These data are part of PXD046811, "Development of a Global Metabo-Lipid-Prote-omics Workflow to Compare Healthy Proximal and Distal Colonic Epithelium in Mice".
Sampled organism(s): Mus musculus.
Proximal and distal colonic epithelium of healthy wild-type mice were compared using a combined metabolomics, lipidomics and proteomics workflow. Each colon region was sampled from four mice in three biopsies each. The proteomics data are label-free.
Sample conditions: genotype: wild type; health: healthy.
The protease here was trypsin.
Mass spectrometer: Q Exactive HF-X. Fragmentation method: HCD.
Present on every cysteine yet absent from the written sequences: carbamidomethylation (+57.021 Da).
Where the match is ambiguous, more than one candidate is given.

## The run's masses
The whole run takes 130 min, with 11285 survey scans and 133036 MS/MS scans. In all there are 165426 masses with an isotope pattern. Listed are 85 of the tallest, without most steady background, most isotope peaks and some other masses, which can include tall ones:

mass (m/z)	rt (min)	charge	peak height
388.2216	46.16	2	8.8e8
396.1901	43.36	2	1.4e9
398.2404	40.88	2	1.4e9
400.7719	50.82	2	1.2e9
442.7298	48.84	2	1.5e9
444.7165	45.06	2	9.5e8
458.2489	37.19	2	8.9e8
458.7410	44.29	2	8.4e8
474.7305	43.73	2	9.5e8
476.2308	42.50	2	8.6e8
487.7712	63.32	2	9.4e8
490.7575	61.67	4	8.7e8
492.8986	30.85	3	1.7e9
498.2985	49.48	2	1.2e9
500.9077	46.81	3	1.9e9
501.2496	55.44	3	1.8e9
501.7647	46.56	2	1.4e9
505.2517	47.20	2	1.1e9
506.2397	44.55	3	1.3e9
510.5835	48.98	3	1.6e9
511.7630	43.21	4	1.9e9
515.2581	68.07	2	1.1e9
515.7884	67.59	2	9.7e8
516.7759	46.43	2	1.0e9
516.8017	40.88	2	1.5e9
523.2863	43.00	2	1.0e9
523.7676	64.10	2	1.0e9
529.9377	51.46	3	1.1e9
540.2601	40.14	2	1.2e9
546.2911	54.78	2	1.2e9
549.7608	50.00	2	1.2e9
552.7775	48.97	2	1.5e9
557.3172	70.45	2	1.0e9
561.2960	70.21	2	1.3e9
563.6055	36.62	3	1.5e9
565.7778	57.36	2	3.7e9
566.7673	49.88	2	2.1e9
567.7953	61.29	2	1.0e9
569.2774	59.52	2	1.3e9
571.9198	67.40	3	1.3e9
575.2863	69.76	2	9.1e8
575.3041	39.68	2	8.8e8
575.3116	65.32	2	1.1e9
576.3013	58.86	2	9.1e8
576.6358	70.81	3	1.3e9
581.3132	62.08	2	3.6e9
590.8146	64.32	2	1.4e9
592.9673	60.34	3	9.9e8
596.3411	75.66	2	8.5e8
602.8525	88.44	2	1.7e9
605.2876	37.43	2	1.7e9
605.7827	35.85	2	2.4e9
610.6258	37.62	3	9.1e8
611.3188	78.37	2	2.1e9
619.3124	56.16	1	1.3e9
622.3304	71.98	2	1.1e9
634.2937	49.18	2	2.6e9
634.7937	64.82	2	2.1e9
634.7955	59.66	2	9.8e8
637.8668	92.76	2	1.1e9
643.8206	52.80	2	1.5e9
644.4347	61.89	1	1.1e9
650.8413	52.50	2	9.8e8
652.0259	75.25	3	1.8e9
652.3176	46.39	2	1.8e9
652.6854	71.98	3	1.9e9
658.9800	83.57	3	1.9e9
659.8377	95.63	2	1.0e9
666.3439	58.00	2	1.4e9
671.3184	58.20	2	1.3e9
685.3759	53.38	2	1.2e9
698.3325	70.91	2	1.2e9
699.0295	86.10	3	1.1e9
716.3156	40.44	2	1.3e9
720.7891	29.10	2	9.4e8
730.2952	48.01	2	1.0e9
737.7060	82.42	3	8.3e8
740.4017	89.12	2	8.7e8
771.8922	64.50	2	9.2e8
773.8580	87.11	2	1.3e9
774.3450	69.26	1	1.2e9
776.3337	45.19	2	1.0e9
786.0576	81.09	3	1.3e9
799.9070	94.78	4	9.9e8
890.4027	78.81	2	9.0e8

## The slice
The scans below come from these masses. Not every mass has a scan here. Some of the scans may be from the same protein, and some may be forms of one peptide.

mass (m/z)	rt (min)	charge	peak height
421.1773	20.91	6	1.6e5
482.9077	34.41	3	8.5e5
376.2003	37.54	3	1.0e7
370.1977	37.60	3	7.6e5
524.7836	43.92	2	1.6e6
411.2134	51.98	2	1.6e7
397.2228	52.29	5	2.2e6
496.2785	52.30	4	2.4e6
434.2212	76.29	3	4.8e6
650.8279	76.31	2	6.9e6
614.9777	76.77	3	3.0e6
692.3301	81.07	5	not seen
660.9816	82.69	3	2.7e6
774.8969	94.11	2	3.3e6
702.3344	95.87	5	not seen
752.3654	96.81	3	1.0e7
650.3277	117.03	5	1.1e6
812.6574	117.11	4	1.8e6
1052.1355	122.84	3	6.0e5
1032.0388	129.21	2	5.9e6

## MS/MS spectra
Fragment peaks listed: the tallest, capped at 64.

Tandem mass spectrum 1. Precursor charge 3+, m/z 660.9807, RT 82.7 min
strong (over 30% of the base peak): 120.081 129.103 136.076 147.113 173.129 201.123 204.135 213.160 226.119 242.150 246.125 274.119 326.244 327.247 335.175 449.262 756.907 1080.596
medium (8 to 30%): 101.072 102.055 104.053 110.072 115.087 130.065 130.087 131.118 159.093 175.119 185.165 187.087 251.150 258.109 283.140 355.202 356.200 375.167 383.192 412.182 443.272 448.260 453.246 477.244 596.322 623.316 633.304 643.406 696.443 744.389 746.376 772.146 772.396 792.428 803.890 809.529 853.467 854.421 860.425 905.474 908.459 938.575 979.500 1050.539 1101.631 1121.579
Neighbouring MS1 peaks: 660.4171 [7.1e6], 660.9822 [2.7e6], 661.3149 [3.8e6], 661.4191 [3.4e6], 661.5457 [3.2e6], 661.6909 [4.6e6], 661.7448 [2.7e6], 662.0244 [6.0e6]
Peaks accounted for: 147.113 (y(1) +K), 908.459 (y(8)), 979.500 (y(9) +A), 1050.539 (y(10) +A), 1121.579 (y(11) +A), 803.890 (y(15)++), 854.421 (y(16)++ +T), 274.119 (b(2) +SW), 375.167 (b(3) +T), 129.103 (y(1)-H2O), 130.087 (y(1)-NH3), 246.125 (a(2)), 101.072 (imm Q), 102.055 (imm E), 104.053 (imm M), 110.072 (imm H), 120.081 (imm F), 136.076 (imm Y), 159.093 (imm W)
Assignment: SWTPQEMAAAGFYHTGVK [0.90]
Probably mixed in: QTGLAPGQEYEISLHIVK [z=3] - 696.443 (y(6)), 809.529 (y(7)), 938.575 (y(8)), 1101.631 (y(9))

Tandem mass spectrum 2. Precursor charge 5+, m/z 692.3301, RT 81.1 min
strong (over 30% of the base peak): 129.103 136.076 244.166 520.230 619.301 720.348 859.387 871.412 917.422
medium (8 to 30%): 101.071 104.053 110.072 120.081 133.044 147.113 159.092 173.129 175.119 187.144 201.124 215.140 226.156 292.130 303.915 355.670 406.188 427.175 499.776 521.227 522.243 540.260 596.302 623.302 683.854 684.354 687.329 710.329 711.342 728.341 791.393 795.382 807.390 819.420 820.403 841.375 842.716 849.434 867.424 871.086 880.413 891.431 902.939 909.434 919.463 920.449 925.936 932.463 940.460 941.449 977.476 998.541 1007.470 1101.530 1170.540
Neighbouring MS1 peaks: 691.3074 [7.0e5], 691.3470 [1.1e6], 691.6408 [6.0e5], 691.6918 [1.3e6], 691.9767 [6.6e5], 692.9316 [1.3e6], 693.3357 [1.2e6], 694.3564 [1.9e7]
Peaks accounted for: 175.119 (y(1) +R), 406.188 (y(3) +CA), 520.230 (y(4) +N), 619.301 (y(5) +V), 720.348 (y(6) +T), 819.420 (y(7) +V), 940.460 (y(16)++), 427.175 (b(4)), 540.260 (b(5) +L), 728.341 (b(7) +TS), 859.387 (b(8) +M), 842.716 (b(22)+++), 880.413 (b(23)+++ +I), 867.424 (y(15)-H2O++), 522.243 (b(5)-H2O), 623.302 (b(6)-H2O), 710.329 (b(7)-H2O), 355.670 (b(7)-H2O++), 841.375 (b(8)-H2O), 173.129 (int(VT-CO)), 187.144 (int(TL-CO)), 201.124 (int(VT)), 215.140 (int(TL)), 292.130 (int(YQ)), 101.071 (imm Q), 104.053 (imm M), 110.072 (imm H), 133.044 (imm C(cam)), 136.076 (imm Y)
Assignment: HGMTLTSMYQNSNIQIHHYPN(+0.98)GIVTVNCAR [0.65]

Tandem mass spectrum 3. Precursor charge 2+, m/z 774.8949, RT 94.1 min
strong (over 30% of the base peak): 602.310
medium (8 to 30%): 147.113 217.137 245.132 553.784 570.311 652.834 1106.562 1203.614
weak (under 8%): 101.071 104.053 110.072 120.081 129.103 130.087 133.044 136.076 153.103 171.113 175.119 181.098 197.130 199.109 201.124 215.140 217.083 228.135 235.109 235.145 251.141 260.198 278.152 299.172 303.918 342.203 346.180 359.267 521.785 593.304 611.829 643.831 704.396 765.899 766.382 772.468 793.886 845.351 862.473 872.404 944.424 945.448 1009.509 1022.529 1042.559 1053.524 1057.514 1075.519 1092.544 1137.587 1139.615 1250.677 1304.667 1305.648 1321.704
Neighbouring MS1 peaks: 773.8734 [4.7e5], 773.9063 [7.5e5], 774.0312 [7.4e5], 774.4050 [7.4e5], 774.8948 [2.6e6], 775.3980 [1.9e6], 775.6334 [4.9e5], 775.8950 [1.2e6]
Peaks accounted for: 147.113 (y(1) +K), 260.198 (y(2) +L), 359.267 (y(3) +V), 862.473 (y(8)), 1009.509 (y(9) +M(+15.99)), 1106.562 (y(10) +P), 553.784 (y(10)++), 1203.614 (y(11) +P), 602.310 (y(11)++), 1304.667 (y(12) +T), 652.834 (y(12)++), 245.132 (b(2) +ML), 346.180 (b(3) +T), 129.103 (y(1)-H2O), 130.087 (y(1)-NH3), 1042.559 (y(10)-CH4SO), 521.785 (y(10)-CH4SO++), 1139.615 (y(11)-CH4SO), 570.311 (y(11)-CH4SO++), 593.304 (y(11)-H2O++), 643.831 (y(12)-H2O++), 217.137 (a(2)), 765.899 (precursor-H2O++), 766.382 (precursor-NH3++), 171.113 (int(TP-CO)), 181.098 (int(TP-H2O)), 197.130 (int(LT-H2O)), 199.109 (int(TP)), 201.124 (int(TV)), 215.140 (int(LT)), 104.053 (imm M)
Assignment: MLTPPM(+15.99)GTVMDVLK [0.98]

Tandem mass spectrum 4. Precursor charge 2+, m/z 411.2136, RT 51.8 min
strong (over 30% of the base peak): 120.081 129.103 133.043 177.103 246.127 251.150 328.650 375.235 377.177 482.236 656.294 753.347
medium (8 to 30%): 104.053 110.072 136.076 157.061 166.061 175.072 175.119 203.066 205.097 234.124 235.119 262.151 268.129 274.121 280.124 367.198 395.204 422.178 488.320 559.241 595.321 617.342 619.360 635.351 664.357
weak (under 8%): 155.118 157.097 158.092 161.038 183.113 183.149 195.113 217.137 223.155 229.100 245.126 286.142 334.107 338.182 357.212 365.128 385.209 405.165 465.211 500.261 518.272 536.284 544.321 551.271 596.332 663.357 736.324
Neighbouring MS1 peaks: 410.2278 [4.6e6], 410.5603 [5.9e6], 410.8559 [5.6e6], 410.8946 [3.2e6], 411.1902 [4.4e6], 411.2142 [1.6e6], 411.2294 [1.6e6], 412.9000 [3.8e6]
Peaks accounted for: 175.119 (y(1) +R), 262.151 (y(2) +S), 375.235 (y(3) +L), 488.320 (y(4) +L), 619.360 (y(5) +M), 203.066 (b(2) +SD), 334.107 (b(3) +M), 158.092 (y(1)-NH3), 245.126 (y(2)-NH3), 175.072 (a(2)), 104.053 (imm M)
Assignment: SDMLLSR [0.99]
Probably mixed in: IHPTSVISGYR [z=3] - 251.150 (b(2)), 338.182 (y(2)), 395.204 (y(3)), 482.236 (y(4)), 536.284 (b(5)), 595.321 (y(5)), 635.351 (b(6))

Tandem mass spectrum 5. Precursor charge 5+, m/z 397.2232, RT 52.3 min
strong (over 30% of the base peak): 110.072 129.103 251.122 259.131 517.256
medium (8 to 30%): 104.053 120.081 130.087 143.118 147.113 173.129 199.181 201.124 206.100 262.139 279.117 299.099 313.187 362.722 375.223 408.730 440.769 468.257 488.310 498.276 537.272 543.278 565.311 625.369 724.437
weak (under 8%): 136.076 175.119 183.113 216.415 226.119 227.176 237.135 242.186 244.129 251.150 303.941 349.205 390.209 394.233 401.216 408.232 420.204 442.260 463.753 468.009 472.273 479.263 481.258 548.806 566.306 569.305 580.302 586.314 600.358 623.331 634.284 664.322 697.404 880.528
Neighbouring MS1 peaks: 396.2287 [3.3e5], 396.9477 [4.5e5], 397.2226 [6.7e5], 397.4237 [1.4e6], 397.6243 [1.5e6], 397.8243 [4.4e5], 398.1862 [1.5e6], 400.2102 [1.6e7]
Peaks accounted for: 147.113 (y(1) +K), 262.139 (y(2) +D), 375.223 (y(3) +I), 488.310 (y(4) +L), 625.369 (y(5) +H), 313.187 (y(5)++), 724.437 (y(6) +V), 362.722 (y(6)++), 880.528 (y(8) +GV), 440.769 (y(8)++), 498.276 (y(9)++ +N(+0.98)), 548.806 (y(10)++ +T), 481.258 (y(13)+++ +HHA), 543.278 (y(15)+++ +AD), 227.176 (b(2) +LL), 408.232 (b(7)++), 580.302 (b(11)++), 129.103 (y(1)-H2O), 130.087 (y(1)-NH3), 244.129 (y(2)-H2O), 199.181 (a(2)), 479.263 (int(HLID)), 110.072 (imm H)
Assignment: LLKADHHATN(+0.98)GVVHLIDK [0.98]

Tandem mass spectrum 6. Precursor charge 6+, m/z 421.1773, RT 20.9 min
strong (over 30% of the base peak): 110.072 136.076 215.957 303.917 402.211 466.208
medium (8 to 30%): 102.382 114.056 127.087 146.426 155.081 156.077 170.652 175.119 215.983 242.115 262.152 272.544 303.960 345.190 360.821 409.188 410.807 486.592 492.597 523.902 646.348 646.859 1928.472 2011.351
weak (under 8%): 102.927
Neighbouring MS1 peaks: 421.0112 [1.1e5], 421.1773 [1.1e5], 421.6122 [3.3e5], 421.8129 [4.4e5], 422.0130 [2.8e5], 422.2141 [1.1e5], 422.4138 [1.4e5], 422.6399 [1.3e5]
Peaks accounted for: -
Assignment: no confident match

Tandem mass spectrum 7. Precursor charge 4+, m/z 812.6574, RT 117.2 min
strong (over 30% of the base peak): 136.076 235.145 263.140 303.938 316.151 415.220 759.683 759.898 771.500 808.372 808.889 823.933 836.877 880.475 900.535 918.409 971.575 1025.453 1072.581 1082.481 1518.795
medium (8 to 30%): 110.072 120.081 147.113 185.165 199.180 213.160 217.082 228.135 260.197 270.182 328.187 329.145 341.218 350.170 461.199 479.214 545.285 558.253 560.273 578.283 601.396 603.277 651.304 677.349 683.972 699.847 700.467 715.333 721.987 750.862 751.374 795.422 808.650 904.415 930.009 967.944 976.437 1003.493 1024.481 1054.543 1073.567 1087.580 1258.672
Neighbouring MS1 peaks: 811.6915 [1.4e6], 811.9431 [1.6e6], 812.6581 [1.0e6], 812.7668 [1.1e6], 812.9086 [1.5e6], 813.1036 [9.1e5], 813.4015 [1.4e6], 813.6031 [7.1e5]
Peaks accounted for: 147.113 (y(1) +K), 260.197 (y(2) +L), 601.396 (y(5) +DLL), 700.467 (y(6) +V), 771.500 (y(7) +A), 900.535 (y(8) +E), 971.575 (y(9) +A), 976.437 (b(8)), 651.304 (b(11)++ +PEV), 715.333 (b(12)++ +Q), 750.862 (b(13)++ +A), 808.372 (b(14)++ +D), 836.877 (b(15)++ +G), 558.253 (b(15)+++), 918.409 (b(16)++ +Y), 967.944 (b(17)++ +V), 1025.453 (b(18)++ +D), 683.972 (b(18)+++), 1082.481 (b(19)++ +N), 721.987 (b(19)+++), 759.683 (b(20)+++ +L), 228.135 (int(VQ)), 328.187 (int(VDL)), 329.145 (int(VDN)), 110.072 (imm H), 120.081 (imm F), 136.076 (imm Y)
Assignment: FRPGDEHHPEVQADGYVDNLAEAVDLLLK [0.99]
Probably mixed in: YVSEVVIGAPYSVTAELLNHFK [z=3] - 263.140 (b(2)), 350.170 (b(3)), 479.214 (b(4)), 545.285 (y(4)), 578.283 (b(5)), 677.349 (b(6)), 1072.581 (y(9)), 1258.672 (y(11)), 1518.795 (y(13))

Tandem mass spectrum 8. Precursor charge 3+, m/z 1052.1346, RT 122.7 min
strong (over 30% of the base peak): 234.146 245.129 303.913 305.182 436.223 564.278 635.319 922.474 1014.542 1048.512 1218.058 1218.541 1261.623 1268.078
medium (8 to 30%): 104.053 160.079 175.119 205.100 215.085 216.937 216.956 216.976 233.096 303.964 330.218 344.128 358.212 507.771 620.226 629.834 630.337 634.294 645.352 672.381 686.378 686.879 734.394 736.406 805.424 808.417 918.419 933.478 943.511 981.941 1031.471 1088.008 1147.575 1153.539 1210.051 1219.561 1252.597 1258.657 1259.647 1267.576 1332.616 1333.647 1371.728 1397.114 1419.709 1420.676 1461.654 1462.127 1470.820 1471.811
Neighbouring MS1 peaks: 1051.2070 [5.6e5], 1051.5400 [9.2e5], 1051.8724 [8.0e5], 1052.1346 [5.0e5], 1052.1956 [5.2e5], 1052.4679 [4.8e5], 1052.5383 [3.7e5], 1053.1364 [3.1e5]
Peaks accounted for: -
Assignment: unidentified

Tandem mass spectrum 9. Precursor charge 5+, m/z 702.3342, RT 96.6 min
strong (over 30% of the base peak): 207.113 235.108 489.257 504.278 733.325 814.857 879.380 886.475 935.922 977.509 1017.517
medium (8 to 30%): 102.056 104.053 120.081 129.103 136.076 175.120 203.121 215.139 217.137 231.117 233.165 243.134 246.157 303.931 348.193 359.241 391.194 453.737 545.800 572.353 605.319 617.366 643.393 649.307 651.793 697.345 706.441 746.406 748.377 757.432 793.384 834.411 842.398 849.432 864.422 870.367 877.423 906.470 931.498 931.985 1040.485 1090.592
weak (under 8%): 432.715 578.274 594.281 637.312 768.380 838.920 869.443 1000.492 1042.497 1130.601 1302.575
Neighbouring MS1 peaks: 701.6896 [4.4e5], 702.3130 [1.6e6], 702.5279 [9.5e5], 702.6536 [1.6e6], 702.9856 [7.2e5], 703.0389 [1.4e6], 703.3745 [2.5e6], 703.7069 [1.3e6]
Peaks accounted for: -
Assignment: none found

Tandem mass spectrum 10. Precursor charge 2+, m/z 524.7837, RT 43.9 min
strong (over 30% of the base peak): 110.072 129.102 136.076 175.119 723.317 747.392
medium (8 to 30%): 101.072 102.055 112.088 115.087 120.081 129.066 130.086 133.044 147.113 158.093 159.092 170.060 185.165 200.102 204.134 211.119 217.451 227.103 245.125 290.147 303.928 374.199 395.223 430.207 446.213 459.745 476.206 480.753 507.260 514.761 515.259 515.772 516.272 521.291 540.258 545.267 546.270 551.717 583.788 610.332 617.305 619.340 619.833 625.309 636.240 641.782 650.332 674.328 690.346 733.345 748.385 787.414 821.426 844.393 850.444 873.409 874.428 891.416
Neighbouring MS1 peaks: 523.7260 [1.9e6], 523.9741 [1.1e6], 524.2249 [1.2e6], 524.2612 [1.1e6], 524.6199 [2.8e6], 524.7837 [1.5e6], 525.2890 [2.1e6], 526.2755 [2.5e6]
Peaks accounted for: 175.119 (y(1) +R), 821.426 (y(7)), 430.207 (b(4)), 674.328 (b(6) +ML), 787.414 (b(7) +L), 874.428 (b(8) +S), 158.093 (y(1)-NH3), 245.125 (y(2)-NH3), 480.753 (y(8)-NH3++), 211.119 (b(2)-NH3), 515.772 (precursor-H2O++), 516.272 (precursor-NH3++), 112.088 (imm R-NH3)
Assignment: ARSDMLLSR [0.99]

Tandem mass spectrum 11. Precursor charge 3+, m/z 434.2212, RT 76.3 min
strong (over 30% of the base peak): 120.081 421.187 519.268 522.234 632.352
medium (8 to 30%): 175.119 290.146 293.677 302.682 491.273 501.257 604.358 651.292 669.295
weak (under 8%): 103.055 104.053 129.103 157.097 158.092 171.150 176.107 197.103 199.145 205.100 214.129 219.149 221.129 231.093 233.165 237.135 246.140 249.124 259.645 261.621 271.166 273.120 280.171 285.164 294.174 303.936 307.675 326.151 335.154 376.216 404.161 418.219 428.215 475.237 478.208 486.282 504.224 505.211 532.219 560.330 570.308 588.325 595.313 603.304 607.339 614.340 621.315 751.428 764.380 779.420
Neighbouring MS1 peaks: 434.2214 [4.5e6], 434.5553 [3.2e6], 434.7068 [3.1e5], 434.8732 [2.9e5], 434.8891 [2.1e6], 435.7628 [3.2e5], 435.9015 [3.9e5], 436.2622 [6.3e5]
Peaks accounted for: 175.119 (y(1) +R), 290.146 (y(2) +D), 421.187 (y(3) +M), 522.234 (y(4) +T), 261.621 (y(4)++), 335.154 (y(5)++ +F), 214.129 (b(2) +GR), 418.219 (b(4) +FG), 519.268 (b(5) +T), 632.352 (b(6) +L), 779.420 (b(7) +F), 158.092 (y(1)-NH3), 273.120 (y(2)-NH3), 404.161 (y(3)-NH3), 504.224 (y(4)-H2O), 505.211 (y(4)-NH3), 651.292 (y(5)-H2O), 326.151 (y(5)-H2O++), 764.380 (y(6)-H2O), 197.103 (b(2)-NH3), 501.257 (b(5)-H2O), 614.340 (b(6)-H2O), 307.675 (b(6)-H2O++), 491.273 (a(5)), 604.358 (a(6)), 751.428 (a(7)), 428.215 (precursor-H2O+++), 221.129 (int(FT-CO)), 249.124 (int(FT)), 104.053 (imm M), 120.081 (imm F)
Assignment: GRFGTLFTMDR [0.99]

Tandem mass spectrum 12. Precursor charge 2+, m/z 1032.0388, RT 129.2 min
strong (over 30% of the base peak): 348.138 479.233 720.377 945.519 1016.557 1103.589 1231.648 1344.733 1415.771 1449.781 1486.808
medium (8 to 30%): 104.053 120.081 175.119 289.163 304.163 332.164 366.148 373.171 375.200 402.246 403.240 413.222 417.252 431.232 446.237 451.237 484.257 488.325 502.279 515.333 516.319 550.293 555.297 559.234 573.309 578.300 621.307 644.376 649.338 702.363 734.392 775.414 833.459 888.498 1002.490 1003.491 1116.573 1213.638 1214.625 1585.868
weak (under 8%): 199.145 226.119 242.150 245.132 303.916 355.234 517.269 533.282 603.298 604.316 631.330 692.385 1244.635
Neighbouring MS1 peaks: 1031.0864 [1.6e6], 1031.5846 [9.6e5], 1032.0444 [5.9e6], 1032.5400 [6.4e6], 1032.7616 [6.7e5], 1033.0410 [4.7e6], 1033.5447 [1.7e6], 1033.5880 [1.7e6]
Peaks accounted for: -
Assignment: no reliable match

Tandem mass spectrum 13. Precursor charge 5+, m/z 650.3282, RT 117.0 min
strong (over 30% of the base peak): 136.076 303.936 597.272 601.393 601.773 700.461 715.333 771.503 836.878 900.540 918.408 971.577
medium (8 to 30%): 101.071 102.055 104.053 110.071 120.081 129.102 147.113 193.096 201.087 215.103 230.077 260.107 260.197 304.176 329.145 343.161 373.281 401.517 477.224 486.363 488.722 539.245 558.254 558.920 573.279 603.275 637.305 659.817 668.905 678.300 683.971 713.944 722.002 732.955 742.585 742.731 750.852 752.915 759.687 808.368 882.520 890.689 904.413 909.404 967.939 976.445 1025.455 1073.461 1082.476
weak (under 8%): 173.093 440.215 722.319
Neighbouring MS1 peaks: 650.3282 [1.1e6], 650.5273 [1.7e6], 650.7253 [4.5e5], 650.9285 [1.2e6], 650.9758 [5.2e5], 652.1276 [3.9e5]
Same neutral mass as scan 7, in a different charge state and at about the same time. Shared peaks include that scan's b(20)+++, y(1), y(2), y(5), y(6), y(7), y(8) and y(9).
Peaks accounted for: 147.113 (y(1) +K), 260.197 (y(2) +L), 373.281 (y(3) +L), 486.363 (y(4) +L), 601.393 (y(5) +D), 700.461 (y(6) +V), 771.503 (y(7) +A), 900.540 (y(8) +E), 971.577 (y(9) +A), 304.176 (b(2) +FR), 573.279 (b(5) +PGD), 976.445 (b(8) +EHH), 488.722 (b(8)++), 601.773 (b(10)++ +PE), 401.517 (b(10)+++), 715.333 (b(12)++ +VQ), 477.224 (b(12)+++), 750.852 (b(13)++ +A), 808.368 (b(14)++ +D), 539.245 (b(14)+++), 836.878 (b(15)++ +G), 558.254 (b(15)+++), 918.408 (b(16)++ +Y), 967.939 (b(17)++ +V), 1025.455 (b(18)++ +D), 683.971 (b(18)+++), 1082.476 (b(19)++ +N), 759.687 (b(20)+++ +L), 129.102 (y(1)-H2O), 882.520 (y(8)-H2O), 909.404 (b(16)-H2O++), 1073.461 (b(19)-H2O++), 173.093 (int(AE-CO)), 201.087 (int(AE)), 215.103 (int(VD)), 230.077 (int(DN)), 329.145 (int(VDN)), 343.161 (int(DNL)), 101.071 (imm Q), 102.055 (imm E), 110.071 (imm H), 120.081 (imm F), 136.076 (imm Y)
Assignment: FRPGDEHHPEVQADGYVDNLAEAVDLLLK [0.99]

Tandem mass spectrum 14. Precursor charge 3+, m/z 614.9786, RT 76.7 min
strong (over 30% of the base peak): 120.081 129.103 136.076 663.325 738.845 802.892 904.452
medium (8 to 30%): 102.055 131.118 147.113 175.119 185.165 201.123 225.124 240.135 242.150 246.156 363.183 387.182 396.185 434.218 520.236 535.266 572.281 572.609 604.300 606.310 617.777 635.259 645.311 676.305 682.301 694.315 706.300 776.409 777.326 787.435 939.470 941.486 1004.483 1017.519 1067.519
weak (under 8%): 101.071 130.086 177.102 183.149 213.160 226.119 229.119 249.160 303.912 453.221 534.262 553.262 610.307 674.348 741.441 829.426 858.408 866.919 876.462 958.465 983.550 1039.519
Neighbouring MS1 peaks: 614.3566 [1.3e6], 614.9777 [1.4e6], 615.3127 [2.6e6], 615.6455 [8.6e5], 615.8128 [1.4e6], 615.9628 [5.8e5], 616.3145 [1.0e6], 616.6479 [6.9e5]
Peaks accounted for: 175.119 (y(1) +R), 363.183 (y(3) +GM), 434.218 (y(4) +A), 535.266 (y(5) +T), 606.310 (y(6) +A), 663.325 (y(7) +G), 776.409 (y(8) +L), 939.470 (y(9) +Y), 694.315 (b(6)), 396.185 (b(7)++ +P), 904.452 (b(8) +L), 1067.519 (b(9) +Y), 534.262 (b(9)++), 645.311 (y(7)-H2O), 676.305 (b(6)-H2O), 387.182 (b(7)-H2O++), 610.307 (b(11)-H2O++), 876.462 (a(8)), 1039.519 (a(9)), 242.150 (int(LGA)), 136.076 (imm Y)
Assignment: DRYASTPLYLGATAGMR [0.99]

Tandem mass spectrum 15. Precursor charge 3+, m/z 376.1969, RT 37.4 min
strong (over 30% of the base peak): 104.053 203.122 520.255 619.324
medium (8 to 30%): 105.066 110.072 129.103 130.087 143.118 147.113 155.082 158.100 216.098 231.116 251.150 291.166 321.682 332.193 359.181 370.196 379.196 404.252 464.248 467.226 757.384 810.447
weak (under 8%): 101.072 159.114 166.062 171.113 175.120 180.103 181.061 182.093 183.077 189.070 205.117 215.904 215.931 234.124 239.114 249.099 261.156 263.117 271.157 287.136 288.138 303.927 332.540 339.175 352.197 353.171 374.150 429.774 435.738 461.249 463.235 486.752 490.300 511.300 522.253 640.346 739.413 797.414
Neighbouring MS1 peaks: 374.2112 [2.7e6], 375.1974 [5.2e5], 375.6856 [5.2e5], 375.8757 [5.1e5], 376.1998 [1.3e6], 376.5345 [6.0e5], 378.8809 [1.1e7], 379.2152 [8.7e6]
Peaks accounted for: 147.113 (y(1) +K), 291.166 (y(3) +SG), 404.252 (y(4) +L), 271.157 (y(5)++ +H), 321.682 (y(6)++ +T), 757.384 (y(7) +D), 379.196 (y(7)++), 435.738 (y(8)++ +L), 464.248 (y(9)++ +G), 129.103 (y(1)-H2O), 130.087 (y(1)-NH3), 182.093 (b(2)-H2O), 183.077 (b(2)-NH3), 239.114 (b(3)-H2O), 352.197 (b(4)-H2O), 467.226 (b(5)-H2O), 353.171 (b(7)-H2O++), 101.072 (a(1)), 370.196 (precursor-H2O+++), 110.072 (imm H)
Assignment: QAGLDTHLSGK [0.90]
Probably mixed in: MVGMGQK [z=2] - 231.116 (b(2)), 288.138 (b(3)), 332.193 (y(3)), 463.235 (y(4)), 520.255 (y(5)), 619.324 (y(6))

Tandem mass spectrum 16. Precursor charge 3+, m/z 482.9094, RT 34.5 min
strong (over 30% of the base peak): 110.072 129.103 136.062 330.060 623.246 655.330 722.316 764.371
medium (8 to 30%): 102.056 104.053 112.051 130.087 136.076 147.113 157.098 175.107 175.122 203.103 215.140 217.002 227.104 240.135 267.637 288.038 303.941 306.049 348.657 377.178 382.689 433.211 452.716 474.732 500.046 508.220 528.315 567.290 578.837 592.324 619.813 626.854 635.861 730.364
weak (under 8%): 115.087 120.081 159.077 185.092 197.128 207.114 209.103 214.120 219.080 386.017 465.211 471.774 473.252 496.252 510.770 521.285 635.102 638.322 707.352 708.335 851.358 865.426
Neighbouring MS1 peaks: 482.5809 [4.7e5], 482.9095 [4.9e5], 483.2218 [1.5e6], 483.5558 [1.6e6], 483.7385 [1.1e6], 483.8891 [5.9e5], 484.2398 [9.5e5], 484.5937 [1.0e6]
Peaks accounted for: 175.122 (y(1) +R), 496.252 (y(4) +SAY), 567.290 (y(5) +A), 638.322 (y(6) +A), 619.813 (y(11)++), 655.330 (y(12)++ +A), 209.103 (b(2) +HA), 348.657 (b(6)++), 102.056 (imm E), 110.072 (imm H), 136.076 (imm Y)
Assignment: HASRDELAASAYR [0.99]
Probably mixed in: EKNQPEVDMSDR [z=3] - 377.178 (y(3)), 508.220 (y(4)), 623.246 (y(5)), 722.316 (y(6)), 851.358 (y(7))

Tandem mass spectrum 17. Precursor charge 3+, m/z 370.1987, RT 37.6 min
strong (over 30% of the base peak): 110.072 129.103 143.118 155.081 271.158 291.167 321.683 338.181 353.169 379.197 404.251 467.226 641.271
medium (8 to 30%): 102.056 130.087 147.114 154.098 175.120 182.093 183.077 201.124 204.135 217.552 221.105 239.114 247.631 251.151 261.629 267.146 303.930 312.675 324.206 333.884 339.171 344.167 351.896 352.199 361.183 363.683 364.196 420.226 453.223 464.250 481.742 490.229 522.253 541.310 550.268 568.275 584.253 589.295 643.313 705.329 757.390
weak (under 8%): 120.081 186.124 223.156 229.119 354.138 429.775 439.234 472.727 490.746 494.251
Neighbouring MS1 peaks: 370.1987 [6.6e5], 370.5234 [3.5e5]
Peaks accounted for: -
Assignment: unknown

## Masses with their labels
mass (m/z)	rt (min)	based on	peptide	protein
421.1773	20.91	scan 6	unknown	-
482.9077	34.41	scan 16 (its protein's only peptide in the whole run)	HASRDELAASAYR	Avil (rests on one peptide)
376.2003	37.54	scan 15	QAGLDTHLSGK	Tgfbi
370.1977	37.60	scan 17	unknown	-
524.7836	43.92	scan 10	ARSDMLLSR	Nipsnap2
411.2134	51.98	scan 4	SDMLLSR	Nipsnap2
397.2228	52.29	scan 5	LLKADHHATN(+0.98)GVVHLIDK	Tgfbi
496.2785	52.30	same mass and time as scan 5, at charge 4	LLKADHHATN(+0.98)GVVHLIDK	Tgfbi
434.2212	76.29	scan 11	GRFGTLFTMDR	Tgfbi
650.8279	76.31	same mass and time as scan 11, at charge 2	GRFGTLFTMDR	Tgfbi
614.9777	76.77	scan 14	DRYASTPLYLGATAGMR	Entpd2
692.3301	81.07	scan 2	HGMTLTSMYQNSNIQIHHYPN(+0.98)GIVTVNCAR (uncertain)	Tgfbi, if the peptide is right
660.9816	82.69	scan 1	SWTPQEMAAAGFYHTGVK	Naip1 (or a close relative)
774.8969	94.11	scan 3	MLTPPM(+15.99)GTVMDVLK	Tgfbi
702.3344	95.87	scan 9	unknown	-
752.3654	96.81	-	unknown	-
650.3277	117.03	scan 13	FRPGDEHHPEVQADGYVDNLAEAVDLLLK	Lhpp
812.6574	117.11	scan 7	FRPGDEHHPEVQADGYVDNLAEAVDLLLK	Lhpp
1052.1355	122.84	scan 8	unknown	-
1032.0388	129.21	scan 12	unknown	-

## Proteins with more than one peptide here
- Scans 3, 5, 11 and 15: 4 peptides of Transforming growth factor-beta-induced protein ig-h3 (Tgfbi, P82198). These scans cover residues 217-234, 397-407 and 486-510 of its 683 residues. Scan 2 may belong here too.
- Scans 4 and 10: 2 peptides of Protein NipSnap homolog 2 (Nipsnap2, O55126). These scans cover residues 151-159 of its 281 residues.